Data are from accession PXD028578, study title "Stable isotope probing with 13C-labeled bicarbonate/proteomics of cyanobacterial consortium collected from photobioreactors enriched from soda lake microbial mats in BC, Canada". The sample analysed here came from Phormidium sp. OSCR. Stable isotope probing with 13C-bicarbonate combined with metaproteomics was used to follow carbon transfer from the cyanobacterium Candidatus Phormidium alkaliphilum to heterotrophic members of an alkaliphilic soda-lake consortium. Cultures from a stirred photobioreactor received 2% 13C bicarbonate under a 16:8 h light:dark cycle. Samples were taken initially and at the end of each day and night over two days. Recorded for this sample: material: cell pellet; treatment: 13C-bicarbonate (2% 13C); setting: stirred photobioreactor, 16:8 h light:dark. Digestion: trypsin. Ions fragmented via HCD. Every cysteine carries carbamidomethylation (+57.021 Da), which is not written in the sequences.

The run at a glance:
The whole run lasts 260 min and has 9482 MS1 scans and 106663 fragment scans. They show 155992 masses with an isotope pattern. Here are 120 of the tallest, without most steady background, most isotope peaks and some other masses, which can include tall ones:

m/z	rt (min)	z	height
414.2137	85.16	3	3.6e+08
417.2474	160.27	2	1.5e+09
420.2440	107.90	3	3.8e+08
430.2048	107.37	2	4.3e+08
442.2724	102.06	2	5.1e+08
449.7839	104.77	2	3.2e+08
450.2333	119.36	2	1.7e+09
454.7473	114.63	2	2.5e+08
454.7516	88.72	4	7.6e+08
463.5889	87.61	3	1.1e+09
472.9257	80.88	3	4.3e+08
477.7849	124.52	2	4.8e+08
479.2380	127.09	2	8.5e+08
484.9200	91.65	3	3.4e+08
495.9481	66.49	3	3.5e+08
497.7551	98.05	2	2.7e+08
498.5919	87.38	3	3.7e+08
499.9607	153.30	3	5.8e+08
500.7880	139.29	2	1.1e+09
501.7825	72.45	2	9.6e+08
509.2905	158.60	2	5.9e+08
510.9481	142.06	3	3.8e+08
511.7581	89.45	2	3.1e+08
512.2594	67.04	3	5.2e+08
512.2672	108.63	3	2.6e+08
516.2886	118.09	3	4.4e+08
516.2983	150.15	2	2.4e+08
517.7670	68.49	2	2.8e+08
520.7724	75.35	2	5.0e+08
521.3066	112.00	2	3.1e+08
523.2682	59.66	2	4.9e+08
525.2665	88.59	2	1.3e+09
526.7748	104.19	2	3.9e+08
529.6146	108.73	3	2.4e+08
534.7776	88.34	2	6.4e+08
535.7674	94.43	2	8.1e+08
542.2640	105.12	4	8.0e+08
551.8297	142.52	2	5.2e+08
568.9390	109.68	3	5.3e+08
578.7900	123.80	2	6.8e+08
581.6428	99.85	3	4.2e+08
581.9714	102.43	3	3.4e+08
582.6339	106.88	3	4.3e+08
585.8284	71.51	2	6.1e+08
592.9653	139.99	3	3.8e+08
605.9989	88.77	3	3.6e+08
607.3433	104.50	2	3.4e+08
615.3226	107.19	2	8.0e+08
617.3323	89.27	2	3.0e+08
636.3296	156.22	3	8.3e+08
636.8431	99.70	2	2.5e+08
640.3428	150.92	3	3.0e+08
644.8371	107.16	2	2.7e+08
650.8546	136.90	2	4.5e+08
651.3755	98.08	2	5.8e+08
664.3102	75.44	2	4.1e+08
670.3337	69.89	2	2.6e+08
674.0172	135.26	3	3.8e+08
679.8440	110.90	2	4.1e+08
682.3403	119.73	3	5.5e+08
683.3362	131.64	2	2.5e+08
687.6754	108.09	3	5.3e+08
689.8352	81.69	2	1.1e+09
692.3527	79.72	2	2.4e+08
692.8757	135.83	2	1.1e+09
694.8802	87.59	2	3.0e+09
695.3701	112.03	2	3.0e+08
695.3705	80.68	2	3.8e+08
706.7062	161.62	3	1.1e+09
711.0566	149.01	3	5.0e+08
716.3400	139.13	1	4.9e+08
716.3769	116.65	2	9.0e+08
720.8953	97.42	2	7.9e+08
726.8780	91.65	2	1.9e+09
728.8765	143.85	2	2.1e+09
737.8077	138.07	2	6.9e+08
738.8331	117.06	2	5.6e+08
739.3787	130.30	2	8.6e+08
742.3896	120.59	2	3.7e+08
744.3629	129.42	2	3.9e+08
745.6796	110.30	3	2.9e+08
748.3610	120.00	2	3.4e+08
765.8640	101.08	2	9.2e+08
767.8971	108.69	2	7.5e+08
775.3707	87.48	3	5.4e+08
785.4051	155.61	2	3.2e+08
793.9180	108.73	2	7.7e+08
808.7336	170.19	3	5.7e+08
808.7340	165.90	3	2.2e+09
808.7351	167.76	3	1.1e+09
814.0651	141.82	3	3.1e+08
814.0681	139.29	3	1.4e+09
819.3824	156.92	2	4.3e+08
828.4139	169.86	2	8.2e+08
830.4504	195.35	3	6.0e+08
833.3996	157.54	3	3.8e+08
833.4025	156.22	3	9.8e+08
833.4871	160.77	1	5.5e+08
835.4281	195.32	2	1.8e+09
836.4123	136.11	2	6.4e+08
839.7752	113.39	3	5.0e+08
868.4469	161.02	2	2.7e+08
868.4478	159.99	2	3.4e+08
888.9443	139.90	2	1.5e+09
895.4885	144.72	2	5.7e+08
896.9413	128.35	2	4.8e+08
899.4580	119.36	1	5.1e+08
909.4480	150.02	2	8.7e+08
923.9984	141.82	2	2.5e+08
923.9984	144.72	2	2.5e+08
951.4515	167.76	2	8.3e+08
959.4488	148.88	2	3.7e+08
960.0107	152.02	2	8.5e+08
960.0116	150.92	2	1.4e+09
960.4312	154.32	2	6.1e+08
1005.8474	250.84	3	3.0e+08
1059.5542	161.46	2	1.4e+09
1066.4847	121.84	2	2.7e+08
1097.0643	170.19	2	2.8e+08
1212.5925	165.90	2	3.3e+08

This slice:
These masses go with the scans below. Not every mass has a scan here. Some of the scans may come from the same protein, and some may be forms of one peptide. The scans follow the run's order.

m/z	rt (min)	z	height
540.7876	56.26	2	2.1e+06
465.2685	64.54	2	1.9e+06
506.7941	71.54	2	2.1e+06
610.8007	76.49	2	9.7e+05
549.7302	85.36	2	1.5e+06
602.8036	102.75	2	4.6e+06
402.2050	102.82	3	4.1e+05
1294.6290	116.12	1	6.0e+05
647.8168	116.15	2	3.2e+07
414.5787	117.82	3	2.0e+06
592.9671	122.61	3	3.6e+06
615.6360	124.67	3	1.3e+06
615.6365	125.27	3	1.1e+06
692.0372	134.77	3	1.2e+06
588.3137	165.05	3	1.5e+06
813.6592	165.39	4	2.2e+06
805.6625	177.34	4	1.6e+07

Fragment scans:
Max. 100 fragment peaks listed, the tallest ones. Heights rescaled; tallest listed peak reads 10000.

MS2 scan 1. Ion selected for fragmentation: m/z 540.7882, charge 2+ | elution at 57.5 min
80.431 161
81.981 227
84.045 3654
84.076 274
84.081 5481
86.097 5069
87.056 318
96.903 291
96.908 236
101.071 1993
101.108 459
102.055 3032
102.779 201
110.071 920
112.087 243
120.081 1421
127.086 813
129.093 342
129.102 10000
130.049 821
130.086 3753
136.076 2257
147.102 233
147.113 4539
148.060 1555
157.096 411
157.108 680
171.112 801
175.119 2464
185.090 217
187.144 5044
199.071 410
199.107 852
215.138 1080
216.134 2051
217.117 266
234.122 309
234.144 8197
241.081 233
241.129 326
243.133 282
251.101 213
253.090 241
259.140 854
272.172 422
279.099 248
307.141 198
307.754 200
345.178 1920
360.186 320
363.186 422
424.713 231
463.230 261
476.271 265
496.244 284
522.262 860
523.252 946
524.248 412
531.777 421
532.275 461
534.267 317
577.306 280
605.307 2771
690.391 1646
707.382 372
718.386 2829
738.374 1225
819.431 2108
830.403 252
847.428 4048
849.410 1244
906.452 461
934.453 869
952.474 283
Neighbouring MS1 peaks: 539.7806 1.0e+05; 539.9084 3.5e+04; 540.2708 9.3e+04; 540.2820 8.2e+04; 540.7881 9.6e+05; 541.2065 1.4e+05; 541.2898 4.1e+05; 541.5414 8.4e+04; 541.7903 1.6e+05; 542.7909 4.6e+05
ID: REFTALESK
Estimated probability: 99%
Peak labels: y1 147.113, y2 234.144, y3 363.186, y4 476.271, b4 534.267, b5 605.307, b6 718.386, b7 847.428, b8 934.453, y1-H2O 129.102, y1-NH3 130.086, y2-H2O 216.134, y2-NH3 217.117, y3-H2O 345.178, y8-H2O 906.452, b7-NH3 830.403, a5 577.306, a6 690.391, a7 819.431, precursor-H2O(2+) 531.777, precursor-NH3(2+) 532.275, internal LE-CO 215.138, internal LE 243.133, E-H2O immonium 84.045, K-NH3 immonium 84.081, L/I immonium 86.097, K immonium 101.108, E immonium 102.055, R-NH3 immonium 112.087, F immonium 120.081

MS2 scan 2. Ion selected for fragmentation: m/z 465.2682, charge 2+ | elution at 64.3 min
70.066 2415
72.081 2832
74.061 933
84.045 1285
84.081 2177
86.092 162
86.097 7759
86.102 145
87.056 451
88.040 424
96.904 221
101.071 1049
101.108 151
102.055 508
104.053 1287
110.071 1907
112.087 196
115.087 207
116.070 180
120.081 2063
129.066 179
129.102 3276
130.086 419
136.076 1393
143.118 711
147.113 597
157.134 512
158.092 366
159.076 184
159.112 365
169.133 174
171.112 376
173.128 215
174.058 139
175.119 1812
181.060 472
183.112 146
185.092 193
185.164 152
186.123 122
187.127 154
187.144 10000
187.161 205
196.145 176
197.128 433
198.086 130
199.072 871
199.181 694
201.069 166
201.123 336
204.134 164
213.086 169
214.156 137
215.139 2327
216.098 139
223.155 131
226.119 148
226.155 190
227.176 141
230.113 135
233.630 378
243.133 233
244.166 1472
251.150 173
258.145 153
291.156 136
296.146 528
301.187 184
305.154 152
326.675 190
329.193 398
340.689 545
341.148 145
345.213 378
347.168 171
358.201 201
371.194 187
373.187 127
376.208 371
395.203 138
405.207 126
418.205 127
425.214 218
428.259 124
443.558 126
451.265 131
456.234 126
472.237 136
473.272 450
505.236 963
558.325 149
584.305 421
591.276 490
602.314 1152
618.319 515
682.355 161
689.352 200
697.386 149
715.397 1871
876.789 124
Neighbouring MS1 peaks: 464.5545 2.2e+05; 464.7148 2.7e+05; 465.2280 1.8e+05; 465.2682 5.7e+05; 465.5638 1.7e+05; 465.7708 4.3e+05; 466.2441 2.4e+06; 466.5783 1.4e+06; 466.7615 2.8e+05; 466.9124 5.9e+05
ID: TLIEQTPK
Estimated probability: 99%
Source protein: DUF3318 domain-containing protein (NIES30_03025, A0A1U7JB99, Phormidium tenue)
Peak labels: y1 147.113, y2 244.166, y3 345.213, y4 473.272, y5 602.314, y6 715.397, y6(2+) 358.201, b2 215.139, y1-H2O 129.102, y1-NH3 130.086, y2-H2O 226.155, y5-H2O 584.305, y6-H2O 697.386, b2-H2O 197.128, a1 74.061, a2 187.144, internal LI-CO 199.181, internal LI 227.176, internal QT 230.113, internal IE 243.133, internal IEQ 371.194, internal IEQT 472.237, P immonium 70.066, E-H2O immonium 84.045, K-NH3 immonium 84.081, L/I immonium 86.097, Q immonium 101.071, K immonium 101.108, E immonium 102.055

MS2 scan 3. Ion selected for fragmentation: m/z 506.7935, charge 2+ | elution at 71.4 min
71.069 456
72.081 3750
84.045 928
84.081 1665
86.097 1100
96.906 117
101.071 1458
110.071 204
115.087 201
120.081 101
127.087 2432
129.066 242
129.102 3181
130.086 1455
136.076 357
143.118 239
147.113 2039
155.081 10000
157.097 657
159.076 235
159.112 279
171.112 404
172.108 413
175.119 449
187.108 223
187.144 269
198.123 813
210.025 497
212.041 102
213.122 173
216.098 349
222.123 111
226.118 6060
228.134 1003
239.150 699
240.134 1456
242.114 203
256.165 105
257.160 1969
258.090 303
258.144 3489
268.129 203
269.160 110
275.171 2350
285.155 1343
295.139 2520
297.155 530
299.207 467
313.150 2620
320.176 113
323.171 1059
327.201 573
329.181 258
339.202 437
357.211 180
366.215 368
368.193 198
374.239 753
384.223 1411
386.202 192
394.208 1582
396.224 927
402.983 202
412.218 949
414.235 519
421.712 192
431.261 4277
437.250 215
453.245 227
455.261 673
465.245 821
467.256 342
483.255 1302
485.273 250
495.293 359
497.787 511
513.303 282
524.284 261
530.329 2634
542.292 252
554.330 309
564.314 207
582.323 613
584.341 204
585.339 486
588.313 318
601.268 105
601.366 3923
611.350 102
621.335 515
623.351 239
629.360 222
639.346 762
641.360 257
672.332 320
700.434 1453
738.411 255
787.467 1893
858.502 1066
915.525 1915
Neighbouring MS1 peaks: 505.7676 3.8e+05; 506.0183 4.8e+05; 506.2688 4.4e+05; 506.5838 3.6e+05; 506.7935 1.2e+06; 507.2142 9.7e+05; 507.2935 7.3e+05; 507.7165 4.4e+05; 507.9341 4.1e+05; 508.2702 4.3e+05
ID: PGASVAVGVQK
Estimated probability: 99%
Peak labels: y1 147.113, y2 275.171, y3 374.239, y4 431.261, y5 530.329, y6 601.366, y7 700.434, y8 787.467, y9 858.502, y10 915.525, b2 155.081, b3 226.118, b4 313.150, b5 412.218, b6 483.255, b7 582.323, b8 639.346, b9 738.411, y1-H2O 129.102, y1-NH3 130.086, y2-H2O 257.160, y2-NH3 258.144, y3-NH3 357.211, y4-NH3 414.235, y5-NH3 513.303, y6-NH3 584.341, b4-H2O 295.139, b5-H2O 394.208, b6-H2O 465.245, b7-H2O 564.314, b8-H2O 621.335, a2 127.087, a3 198.123, a4 285.155, a5 384.223, a6 455.261, a7 554.330, a8 611.350, precursor-H2O(2+) 497.787, internal GA 129.066, internal VA-CO 143.118, internal VG 157.097, internal AS 159.076, internal SV-CO 159.112, internal VA 171.112, internal SV 187.108, internal GAS 216.098, internal VQ 228.134, internal VGV 256.165, internal VAVG 327.201, internal ASVA 329.181, V immonium 72.081, Q-NH3 immonium 84.045, K-NH3 immonium 84.081, Q immonium 101.071

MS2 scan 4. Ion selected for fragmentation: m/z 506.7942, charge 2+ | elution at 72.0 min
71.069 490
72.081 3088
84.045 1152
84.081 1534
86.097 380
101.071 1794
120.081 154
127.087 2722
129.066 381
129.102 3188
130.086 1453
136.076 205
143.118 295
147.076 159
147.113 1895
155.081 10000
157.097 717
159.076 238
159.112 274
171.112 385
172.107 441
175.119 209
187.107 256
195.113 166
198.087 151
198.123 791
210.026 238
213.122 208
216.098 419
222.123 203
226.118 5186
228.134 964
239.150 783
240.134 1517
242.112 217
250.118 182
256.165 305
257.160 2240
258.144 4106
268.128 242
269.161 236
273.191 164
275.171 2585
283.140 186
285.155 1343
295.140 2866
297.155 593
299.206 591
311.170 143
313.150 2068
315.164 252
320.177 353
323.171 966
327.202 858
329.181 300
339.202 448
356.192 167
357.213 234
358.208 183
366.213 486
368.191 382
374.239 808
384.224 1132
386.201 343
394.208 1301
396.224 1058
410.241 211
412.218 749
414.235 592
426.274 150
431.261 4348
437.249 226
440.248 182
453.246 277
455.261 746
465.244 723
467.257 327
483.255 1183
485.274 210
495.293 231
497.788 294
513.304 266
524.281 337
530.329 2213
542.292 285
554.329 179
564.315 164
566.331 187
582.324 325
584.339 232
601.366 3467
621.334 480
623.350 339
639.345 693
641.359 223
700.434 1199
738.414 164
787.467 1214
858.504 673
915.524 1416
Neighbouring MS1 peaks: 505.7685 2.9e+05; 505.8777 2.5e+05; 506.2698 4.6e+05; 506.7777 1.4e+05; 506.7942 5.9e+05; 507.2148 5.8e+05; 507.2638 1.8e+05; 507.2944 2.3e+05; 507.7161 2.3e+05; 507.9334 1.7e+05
The same precursor as scan 3. Shared peaks include that scan's y3, y4, y5, y6, y7, y8, y9 and y10.
ID: PGASVAVGVQK
Estimated probability: 99%
Peak labels: y1 147.113, y2 275.171, y3 374.239, y4 431.261, y5 530.329, y6 601.366, y7 700.434, y8 787.467, y9 858.504, y10 915.524, b2 155.081, b3 226.118, b4 313.150, b5 412.218, b6 483.255, b7 582.324, b8 639.345, b9 738.414, y1-H2O 129.102, y1-NH3 130.086, y2-H2O 257.160, y2-NH3 258.144, y3-NH3 357.213, y4-NH3 414.235, y5-NH3 513.304, y6-NH3 584.339, b4-H2O 295.140, b5-H2O 394.208, b6-H2O 465.244, b7-H2O 564.315, b8-H2O 621.334, a2 127.087, a3 198.123, a4 285.155, a5 384.224, a6 455.261, a7 554.329, precursor-H2O(2+) 497.788, internal GA 129.066, internal VA-CO 143.118, internal VG 157.097, internal AS 159.076, internal SV-CO 159.112, internal VA 171.112, internal SV 187.107, internal GAS-H2O 198.087, internal GAS 216.098, internal VQ 228.134, internal VGV 256.165, internal GASV 315.164, internal VAVG 327.202, internal ASVA 329.181, V immonium 72.081, Q-NH3 immonium 84.045, K-NH3 immonium 84.081, Q immonium 101.071

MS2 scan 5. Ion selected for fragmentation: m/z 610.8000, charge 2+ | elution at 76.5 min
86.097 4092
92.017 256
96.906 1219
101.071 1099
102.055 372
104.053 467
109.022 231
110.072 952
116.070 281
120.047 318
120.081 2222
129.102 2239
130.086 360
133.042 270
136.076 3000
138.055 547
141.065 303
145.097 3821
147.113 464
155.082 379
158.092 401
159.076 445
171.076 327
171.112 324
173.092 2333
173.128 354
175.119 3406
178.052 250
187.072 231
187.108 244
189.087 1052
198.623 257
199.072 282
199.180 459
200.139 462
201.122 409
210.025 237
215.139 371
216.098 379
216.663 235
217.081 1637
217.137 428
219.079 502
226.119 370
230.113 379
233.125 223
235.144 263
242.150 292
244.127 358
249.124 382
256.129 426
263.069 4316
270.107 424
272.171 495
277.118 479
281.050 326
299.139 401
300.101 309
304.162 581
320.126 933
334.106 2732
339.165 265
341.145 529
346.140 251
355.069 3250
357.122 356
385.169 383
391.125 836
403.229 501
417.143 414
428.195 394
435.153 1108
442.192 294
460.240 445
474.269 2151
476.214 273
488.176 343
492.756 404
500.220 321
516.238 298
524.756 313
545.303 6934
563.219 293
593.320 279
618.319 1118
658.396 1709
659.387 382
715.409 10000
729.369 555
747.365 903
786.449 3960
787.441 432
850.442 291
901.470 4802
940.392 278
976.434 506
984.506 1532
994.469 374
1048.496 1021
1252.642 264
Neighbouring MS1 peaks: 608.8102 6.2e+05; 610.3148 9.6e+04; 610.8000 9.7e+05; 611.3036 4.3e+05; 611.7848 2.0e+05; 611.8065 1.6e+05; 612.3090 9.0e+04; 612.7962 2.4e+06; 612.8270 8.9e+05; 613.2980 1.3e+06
ID: TAM[+15.9949]DAGIAAVER
Estimated probability: 99%
Peak labels: y1 175.119, y2 304.162, y3 403.229, y4 474.269, y5 545.303, y6 658.396, y7 715.409, y8 786.449, y9 901.470, y10 1048.496, y10(2+) 524.756, b2 173.092, b3 320.126, b4 435.153, b6 563.219, y1-NH3 158.092, y10-CH4SO 984.506, y10-CH4SO(2+) 492.756, y10-NH3(2+) 516.238, b2-H2O 155.082, b3-CH4SO 256.129, b4-H2O 417.143, b5-CH4SO 442.192, b5-H2O 488.176, a2 145.097, internal DA-CO 159.076, internal GI 171.112, internal DA 187.072, internal AM[+15.9949] 219.079, internal AGI 242.150, internal M[+15.9949]D 263.069, internal AM[+15.9949]D 334.106, internal M[+15.9949]DAG 391.125, L/I immonium 86.097, E immonium 102.055, M immonium 104.053

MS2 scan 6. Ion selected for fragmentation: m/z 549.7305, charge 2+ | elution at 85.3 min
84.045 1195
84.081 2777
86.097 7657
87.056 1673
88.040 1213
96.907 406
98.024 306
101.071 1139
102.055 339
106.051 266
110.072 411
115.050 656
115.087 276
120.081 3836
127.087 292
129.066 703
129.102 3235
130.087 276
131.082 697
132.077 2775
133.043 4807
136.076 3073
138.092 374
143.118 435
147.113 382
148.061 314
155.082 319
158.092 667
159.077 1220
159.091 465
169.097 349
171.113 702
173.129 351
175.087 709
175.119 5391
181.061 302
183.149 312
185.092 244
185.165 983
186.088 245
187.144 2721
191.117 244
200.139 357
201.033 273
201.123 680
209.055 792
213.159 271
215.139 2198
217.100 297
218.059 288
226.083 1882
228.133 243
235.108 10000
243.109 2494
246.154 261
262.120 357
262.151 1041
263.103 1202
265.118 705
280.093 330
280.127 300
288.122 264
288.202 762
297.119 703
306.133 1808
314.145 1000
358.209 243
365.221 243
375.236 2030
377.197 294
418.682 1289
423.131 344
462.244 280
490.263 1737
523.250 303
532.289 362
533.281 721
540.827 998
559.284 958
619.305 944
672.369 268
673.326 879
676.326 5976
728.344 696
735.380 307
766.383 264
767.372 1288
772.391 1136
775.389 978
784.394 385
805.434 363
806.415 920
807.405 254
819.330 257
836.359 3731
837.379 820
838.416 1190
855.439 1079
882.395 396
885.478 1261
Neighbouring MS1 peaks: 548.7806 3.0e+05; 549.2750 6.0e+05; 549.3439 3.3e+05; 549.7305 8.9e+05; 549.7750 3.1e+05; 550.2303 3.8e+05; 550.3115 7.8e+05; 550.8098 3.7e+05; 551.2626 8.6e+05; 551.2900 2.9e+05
ID: DFCGEDLSR
Estimated probability: 99%
Peak labels: y1 175.119, y2 262.151, y3 375.236, y4 490.263, y5 619.305, y6 676.326, y7 836.359, y7(2+) 418.682, b2 263.103, b3 423.131, y1-NH3 158.092, y3-NH3 358.209, y7-NH3 819.330, a1 88.040, a2 235.108, internal LS-CO 173.129, internal LS 201.123, internal CG 218.059, E-H2O immonium 84.045, L/I immonium 86.097, E immonium 102.055, F immonium 120.081, C(cam) immonium 133.043

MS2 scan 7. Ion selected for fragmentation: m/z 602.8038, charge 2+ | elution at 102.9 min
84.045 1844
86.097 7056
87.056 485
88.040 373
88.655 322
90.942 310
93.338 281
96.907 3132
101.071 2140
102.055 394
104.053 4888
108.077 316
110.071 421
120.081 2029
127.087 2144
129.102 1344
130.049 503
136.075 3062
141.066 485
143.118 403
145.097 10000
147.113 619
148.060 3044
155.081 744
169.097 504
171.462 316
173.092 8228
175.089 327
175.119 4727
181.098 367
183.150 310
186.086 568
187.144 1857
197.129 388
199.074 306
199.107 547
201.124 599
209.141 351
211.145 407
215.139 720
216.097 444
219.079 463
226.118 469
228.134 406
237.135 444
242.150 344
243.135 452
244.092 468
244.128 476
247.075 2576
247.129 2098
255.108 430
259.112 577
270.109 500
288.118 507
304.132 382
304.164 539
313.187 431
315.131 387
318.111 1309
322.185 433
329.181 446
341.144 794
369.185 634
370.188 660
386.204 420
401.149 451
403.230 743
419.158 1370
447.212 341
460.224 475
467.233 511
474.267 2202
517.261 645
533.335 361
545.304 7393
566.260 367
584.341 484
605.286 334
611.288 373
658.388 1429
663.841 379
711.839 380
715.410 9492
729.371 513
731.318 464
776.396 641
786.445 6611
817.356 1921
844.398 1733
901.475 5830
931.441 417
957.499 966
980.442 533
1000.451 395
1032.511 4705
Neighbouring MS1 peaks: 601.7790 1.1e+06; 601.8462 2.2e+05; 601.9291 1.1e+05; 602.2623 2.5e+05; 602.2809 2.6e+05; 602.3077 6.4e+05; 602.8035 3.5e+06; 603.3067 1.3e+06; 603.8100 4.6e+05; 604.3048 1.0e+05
Compared with scan 5, the neutral mass is about 15.99 Da lighter. Recurring here: that scan's y2, y3, y4, y5, y6, y7, y8 and y9. Moved by the same mass: that scan's b3 to 304.132, b4 to 419.158, y10 to 1032.511.
ID: TAMDAGIAAVER
Estimated probability: 99%
Peak labels: y1 175.119, y2 304.164, y3 403.230, y4 474.267, y5 545.304, y6 658.388, y7 715.410, y8 786.445, y9 901.475, y10 1032.511, b2 173.092, b3 304.132, b4 419.158, y3-NH3 386.204, b2-H2O 155.081, b4-H2O 401.149, a2 145.097, internal MD-CO 219.079, internal AGI 242.150, internal DAG 244.092, internal MD 247.075, internal AGIA 313.187, internal AMD 318.111, E-H2O immonium 84.045, L/I immonium 86.097, D immonium 88.040, E immonium 102.055, M immonium 104.053

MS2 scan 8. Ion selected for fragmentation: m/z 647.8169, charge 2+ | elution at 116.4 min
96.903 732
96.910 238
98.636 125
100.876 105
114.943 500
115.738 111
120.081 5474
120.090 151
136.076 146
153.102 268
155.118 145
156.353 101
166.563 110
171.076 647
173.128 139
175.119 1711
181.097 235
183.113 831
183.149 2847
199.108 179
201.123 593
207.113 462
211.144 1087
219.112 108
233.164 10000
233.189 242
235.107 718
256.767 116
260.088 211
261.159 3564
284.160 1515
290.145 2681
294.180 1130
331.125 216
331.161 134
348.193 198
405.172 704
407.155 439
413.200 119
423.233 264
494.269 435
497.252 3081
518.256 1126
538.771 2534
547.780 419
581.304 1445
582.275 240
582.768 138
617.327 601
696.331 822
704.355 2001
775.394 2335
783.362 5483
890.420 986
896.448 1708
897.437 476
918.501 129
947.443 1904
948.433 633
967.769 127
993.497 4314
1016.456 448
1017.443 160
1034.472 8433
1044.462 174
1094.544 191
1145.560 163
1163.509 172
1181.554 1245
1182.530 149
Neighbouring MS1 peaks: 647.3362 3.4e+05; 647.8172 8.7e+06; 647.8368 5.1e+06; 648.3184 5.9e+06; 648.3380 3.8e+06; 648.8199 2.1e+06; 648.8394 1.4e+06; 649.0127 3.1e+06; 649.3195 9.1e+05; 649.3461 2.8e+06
ID: IFSGDASVLDDR
Estimated probability: 99%
Peak labels: y1 175.119, y2 290.145, y3 405.172, y4 518.256, y5 617.327, y6 704.355, y7 775.394, y8 890.420, y9 947.443, y10 1034.472, b2 261.159, b3 348.193, y10-H2O 1016.456, y10-NH3 1017.443, y11-H2O(2+) 582.275, a2 233.164, internal FS-CO 207.113, internal FS 235.107, internal SGD 260.088, internal SGDA 331.125, internal FSGD 407.155, F immonium 120.081

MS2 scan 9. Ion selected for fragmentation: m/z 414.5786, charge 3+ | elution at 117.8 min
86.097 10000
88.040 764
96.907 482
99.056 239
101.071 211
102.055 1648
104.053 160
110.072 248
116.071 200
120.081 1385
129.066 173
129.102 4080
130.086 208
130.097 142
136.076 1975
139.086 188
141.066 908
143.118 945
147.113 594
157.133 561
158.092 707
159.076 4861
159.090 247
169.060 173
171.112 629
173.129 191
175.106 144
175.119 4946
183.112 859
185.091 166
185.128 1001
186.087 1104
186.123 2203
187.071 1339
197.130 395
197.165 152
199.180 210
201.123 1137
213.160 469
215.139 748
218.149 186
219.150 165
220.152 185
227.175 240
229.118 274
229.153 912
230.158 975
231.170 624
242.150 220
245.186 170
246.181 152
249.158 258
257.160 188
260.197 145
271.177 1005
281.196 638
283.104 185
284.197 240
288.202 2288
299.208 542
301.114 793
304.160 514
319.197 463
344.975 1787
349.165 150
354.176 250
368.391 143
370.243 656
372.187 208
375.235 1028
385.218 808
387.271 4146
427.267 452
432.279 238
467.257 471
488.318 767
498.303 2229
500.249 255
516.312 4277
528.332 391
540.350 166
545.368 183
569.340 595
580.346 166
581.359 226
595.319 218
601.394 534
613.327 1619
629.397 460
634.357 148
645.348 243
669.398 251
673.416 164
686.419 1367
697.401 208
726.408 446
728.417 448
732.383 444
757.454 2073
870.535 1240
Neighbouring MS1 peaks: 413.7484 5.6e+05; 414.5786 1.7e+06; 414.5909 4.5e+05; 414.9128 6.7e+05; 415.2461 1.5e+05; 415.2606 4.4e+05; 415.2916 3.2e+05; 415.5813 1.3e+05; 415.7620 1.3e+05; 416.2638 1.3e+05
ID: DAGKIAGLEVLR
Estimated probability: 75%
Other candidates: DAGKIAGIEVLR (prob. 25%)
Peak labels, assuming the first: y1 175.119, y2 288.202, y3 387.271, y4 516.312, y5 629.397, y6 686.419, y7 757.454, y8 870.535, y10(2+) 528.332, b2 187.071, b4 372.187, b7 613.327, b8 726.408, y1-NH3 158.092, y2-NH3 271.177, y3-NH3 370.243, y4-H2O 498.303, y6-NH3 669.398, b2-H2O 169.060, b4-H2O 354.176, b5-H2O 467.257, b7-H2O 595.319, a1 88.040, a2 159.076, internal AG-CO 101.071, internal AG 129.066, internal GL-CO 143.118, internal IA-CO 157.133, internal GL 171.112, internal IA 185.128, internal GK 186.123, internal EV-CO 201.123, internal VL 213.160, internal EV 229.118, internal IAG 242.150, internal AGK 257.160, internal GKI 299.208, L/I immonium 86.097, E immonium 102.055

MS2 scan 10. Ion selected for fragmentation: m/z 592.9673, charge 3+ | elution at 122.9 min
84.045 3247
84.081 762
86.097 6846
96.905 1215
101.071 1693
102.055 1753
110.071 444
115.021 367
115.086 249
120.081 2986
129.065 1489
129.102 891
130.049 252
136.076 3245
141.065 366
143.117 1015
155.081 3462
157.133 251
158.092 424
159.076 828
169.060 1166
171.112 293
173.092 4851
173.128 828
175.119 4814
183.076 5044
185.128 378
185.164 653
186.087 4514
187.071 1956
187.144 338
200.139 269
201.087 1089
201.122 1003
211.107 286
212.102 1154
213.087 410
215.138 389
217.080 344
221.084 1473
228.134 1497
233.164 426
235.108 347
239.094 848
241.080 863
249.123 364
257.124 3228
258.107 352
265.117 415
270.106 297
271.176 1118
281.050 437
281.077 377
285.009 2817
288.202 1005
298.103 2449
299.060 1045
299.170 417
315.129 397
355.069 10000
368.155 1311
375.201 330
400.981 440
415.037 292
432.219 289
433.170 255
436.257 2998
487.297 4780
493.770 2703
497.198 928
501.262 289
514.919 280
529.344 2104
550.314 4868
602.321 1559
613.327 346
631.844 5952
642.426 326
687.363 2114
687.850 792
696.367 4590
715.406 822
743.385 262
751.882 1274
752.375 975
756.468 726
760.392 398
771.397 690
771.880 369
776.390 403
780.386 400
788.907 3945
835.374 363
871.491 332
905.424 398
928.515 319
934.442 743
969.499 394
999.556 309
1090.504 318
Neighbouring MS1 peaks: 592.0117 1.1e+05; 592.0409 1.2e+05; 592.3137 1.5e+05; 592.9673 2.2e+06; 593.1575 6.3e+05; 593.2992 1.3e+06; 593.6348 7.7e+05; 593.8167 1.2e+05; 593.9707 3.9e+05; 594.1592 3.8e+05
ID: EAGQEYLDRIDAQIR
Estimated probability: 99%
Peak labels: y1 175.119, y2 288.202, y4 487.297, y5 602.321, y6 715.406, y7(2+) 436.257, y8(2+) 493.770, y9(2+) 550.314, y10(2+) 631.844, y11(2+) 696.367, y12(2+) 760.392, y13(2+) 788.907, b2 201.087, b3 258.107, y1-NH3 158.092, y2-NH3 271.176, y8-NH3 969.499, y11-H2O(2+) 687.363, y11-NH3(2+) 687.850, y12-NH3(2+) 751.882, y13-NH3(2+) 780.386, b2-H2O 183.076, b4-H2O 368.155, b5-H2O 497.198, a1 102.055, a2 173.092, internal AG 129.065, internal DA-CO 159.076, internal GQ 186.087, internal DA 187.071, internal AGQ 257.124, internal GQE 315.129, E-H2O immonium 84.045, L/I immonium 86.097, Q immonium 101.071, Y immonium 136.076

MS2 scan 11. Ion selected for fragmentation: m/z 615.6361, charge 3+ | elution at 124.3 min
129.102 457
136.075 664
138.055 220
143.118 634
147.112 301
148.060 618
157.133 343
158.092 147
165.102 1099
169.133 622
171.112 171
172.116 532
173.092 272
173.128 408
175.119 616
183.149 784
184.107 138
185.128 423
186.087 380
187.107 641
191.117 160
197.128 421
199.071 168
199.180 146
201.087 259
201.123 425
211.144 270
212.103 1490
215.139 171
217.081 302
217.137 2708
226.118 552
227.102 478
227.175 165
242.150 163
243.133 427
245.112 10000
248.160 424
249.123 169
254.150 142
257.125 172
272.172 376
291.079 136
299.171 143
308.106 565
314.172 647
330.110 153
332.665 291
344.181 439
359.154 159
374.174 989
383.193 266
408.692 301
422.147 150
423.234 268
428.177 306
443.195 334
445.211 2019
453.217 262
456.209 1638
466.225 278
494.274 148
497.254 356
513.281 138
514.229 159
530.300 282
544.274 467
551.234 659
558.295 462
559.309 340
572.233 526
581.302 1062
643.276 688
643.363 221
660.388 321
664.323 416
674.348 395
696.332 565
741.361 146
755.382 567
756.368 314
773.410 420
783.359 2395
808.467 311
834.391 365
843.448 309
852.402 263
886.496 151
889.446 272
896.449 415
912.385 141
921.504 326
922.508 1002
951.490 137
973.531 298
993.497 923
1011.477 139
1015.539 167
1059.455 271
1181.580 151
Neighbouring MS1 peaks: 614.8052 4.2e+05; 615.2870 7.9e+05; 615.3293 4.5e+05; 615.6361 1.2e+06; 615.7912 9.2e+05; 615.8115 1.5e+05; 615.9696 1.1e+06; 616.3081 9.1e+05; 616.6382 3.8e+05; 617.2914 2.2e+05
ID: PQMGHLSTPISDSAFTR
Estimated probability: 99%
Peak labels: y1 175.119, y3 423.234, y4 494.274, y5 581.302, y6 696.332, y7 783.359, y8 896.449, y9 993.497, y9(2+) 497.254, y11 1181.580, b2 226.118, b5 551.234, b6 664.323, b6(2+) 332.665, b8 852.402, y1-NH3 158.092, b8-H2O 834.391, b9-H2O(2+) 466.225

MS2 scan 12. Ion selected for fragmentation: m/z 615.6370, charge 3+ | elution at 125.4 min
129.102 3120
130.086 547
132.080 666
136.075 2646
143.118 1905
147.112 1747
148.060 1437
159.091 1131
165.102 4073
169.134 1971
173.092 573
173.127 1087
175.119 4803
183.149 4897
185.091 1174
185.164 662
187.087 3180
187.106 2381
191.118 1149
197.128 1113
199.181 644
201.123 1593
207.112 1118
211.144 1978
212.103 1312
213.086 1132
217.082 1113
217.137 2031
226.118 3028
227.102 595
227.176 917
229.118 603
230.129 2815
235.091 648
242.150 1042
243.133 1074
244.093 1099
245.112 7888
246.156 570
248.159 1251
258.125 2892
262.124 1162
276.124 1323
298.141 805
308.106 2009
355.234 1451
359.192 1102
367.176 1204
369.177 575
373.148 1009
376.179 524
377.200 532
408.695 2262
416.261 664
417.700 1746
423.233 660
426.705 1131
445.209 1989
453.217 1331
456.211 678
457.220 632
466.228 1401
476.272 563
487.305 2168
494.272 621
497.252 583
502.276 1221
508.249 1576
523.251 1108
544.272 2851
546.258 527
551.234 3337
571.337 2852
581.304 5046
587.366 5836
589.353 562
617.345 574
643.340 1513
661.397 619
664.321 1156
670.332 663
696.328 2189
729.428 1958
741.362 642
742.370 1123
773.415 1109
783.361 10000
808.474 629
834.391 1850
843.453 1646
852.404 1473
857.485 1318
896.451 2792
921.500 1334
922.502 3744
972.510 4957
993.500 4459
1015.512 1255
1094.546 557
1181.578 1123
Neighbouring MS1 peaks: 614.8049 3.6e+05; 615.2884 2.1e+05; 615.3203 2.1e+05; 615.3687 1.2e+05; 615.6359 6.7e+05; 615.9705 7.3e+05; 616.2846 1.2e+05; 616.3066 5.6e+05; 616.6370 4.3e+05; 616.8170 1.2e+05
The same precursor as scan 11. Recurring here: that scan's y4, y5, y6, y7, y8, y9, y9(2+) and y11.
ID: PQMGHLSTPISDSAFTR
Estimated probability: 99%
Peak labels: y1 175.119, y3 423.233, y4 494.272, y5 581.304, y6 696.328, y7 783.361, y8 896.451, y9 993.500, y9(2+) 497.252, y10 1094.546, y11 1181.578, b2 226.118, b5 551.234, b5(2+) 276.124, b6 664.321, b7(2+) 376.179, b8 852.404, b8(2+) 426.705, b7-H2O(2+) 367.176, b8-H2O 834.391, b8-H2O(2+) 417.700, b9-H2O(2+) 466.228

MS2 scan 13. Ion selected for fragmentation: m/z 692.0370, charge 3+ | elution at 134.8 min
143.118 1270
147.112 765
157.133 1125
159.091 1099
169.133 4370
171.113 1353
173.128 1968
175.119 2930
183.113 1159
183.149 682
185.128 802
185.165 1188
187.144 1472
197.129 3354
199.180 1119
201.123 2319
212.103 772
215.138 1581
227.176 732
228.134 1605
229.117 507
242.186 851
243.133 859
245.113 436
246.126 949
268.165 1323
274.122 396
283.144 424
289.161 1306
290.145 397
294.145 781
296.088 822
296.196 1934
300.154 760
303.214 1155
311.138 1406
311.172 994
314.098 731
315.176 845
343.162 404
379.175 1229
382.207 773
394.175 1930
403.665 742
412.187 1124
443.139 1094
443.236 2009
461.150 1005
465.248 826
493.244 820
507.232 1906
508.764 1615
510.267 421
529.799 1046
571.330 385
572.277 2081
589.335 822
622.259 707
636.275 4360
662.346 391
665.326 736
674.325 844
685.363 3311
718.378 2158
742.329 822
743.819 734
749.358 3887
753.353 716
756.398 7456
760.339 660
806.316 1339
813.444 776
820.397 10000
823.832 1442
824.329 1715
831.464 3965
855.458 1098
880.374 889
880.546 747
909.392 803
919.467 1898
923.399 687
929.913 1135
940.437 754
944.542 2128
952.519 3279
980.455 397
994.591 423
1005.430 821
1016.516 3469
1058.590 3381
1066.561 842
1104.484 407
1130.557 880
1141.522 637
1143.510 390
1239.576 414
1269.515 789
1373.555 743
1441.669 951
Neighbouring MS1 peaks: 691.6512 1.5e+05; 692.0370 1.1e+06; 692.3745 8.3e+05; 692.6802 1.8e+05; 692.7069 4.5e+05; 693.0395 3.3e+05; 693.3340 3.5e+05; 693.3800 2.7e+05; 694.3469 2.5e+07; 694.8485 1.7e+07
ID: IKM[+15.9949]TVELINPVAIEQGM[+15.9949]R
Estimated probability: 99%
Peak labels: y1 175.119, y3 379.175, y4 507.232, y5 636.275, y6 749.358, y7 820.397, y8 919.467, y9 1016.516, y9(2+) 508.764, y10 1130.557, b2 242.186, b5 589.335, b6 718.378, b7 831.464, b8 944.542, b9 1058.590, b9(2+) 529.799, y3-CH4SO 315.176, y4-CH4SO 443.236, y5-CH4SO 572.277, y6-CH4SO 685.363, y7-CH4SO 756.398, y9-CH4SO 952.519, y10-CH4SO 1066.561, b5-H2O 571.330, b7-H2O 813.444, b8-CH4SO 880.546, b9-CH4SO 994.591, internal PVA 268.165, internal NPV 311.172, internal NPVA 382.207

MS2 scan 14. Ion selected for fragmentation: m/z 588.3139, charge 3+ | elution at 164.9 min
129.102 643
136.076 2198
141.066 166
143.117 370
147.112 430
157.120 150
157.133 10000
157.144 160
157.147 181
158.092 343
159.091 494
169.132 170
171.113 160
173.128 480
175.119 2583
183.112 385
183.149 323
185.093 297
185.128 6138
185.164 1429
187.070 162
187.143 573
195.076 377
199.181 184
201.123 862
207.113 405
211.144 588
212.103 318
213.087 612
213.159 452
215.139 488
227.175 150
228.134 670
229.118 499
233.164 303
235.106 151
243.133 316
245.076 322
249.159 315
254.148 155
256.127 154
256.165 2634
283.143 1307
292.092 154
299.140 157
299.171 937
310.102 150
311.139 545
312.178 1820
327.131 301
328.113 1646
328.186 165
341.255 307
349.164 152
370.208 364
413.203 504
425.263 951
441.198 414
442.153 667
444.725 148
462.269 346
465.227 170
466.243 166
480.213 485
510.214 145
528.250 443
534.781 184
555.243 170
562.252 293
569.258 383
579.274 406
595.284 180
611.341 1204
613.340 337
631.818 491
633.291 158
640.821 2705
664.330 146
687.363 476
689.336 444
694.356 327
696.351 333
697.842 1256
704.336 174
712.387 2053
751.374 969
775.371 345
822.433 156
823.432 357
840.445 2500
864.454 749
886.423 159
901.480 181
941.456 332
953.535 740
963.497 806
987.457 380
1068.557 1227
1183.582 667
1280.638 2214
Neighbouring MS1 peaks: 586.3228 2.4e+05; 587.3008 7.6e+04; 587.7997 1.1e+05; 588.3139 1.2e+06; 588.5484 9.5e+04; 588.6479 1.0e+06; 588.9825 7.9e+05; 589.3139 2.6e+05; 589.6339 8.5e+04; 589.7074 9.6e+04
ID: ALAINPDDIQTWIHR
Estimated probability: 99%
Peak labels: y1 175.119, y2 312.178, y3 425.263, y4 611.341, y5 712.387, y6 840.445, y7 953.535, y8 1068.557, y8(2+) 534.781, y9 1183.582, y10 1280.638, y10(2+) 640.821, y11(2+) 697.842, b2 185.128, b3 256.165, y1-NH3 158.092, y6-H2O 822.433, y10-H2O(2+) 631.818, y11-NH3(2+) 689.336, a2 157.133, internal PD-CO 185.093, internal DI-CO 201.123, internal NP 212.103, internal PD 213.087, internal IN 228.134, internal DI 229.118, internal AIN 299.171, internal NPD 327.131, internal PDD 328.113, internal PDDI 441.198, internal NPDD 442.153, internal PDDIQ 569.258, W immonium 159.091

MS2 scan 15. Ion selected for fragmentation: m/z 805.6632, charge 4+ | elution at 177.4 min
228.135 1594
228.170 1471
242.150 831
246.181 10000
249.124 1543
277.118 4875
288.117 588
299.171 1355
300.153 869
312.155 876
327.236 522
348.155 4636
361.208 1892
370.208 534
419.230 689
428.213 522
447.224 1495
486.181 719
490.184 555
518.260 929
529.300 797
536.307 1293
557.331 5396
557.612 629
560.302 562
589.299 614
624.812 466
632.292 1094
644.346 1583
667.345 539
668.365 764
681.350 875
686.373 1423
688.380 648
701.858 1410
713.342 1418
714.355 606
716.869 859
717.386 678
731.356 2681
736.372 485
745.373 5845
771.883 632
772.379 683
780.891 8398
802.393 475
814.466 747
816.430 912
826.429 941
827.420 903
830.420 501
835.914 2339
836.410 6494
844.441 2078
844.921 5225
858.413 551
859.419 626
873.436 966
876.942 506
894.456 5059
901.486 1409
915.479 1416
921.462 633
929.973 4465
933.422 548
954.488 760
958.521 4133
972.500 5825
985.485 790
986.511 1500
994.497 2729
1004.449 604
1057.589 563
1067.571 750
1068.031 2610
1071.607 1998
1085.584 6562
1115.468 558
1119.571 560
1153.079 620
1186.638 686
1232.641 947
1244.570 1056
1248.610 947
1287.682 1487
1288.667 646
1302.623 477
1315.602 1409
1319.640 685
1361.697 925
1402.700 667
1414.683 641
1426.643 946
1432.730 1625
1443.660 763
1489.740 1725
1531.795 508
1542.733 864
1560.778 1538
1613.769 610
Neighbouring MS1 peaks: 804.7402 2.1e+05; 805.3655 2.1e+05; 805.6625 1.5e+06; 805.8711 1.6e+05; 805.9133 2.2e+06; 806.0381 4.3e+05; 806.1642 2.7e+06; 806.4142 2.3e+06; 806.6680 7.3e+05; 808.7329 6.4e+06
ID: no reliable match

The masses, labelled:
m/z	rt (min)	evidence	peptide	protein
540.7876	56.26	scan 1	REFTALESK	-
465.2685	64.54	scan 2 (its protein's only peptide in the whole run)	TLIEQTPK	DUF3318 domain-containing protein (A0A1U7JB99) (rests on one peptide)
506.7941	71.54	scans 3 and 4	PGASVAVGVQK	-
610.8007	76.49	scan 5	TAM[+15.9949]DAGIAAVER	-
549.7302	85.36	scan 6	DFCGEDLSR	-
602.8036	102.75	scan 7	TAMDAGIAAVER	-
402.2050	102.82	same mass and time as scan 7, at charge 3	TAMDAGIAAVER	-
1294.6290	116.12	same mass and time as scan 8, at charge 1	IFSGDASVLDDR	-
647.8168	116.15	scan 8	IFSGDASVLDDR	-
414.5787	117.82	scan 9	DAGKIAGLEVLR (I or L uncertain)	-
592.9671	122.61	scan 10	EAGQEYLDRIDAQIR	-
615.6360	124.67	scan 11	PQMGHLSTPISDSAFTR	-
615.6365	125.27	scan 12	PQMGHLSTPISDSAFTR	-
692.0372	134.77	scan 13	IKM[+15.9949]TVELINPVAIEQGM[+15.9949]R	-
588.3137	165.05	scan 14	ALAINPDDIQTWIHR	-
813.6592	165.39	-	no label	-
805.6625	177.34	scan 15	no label	-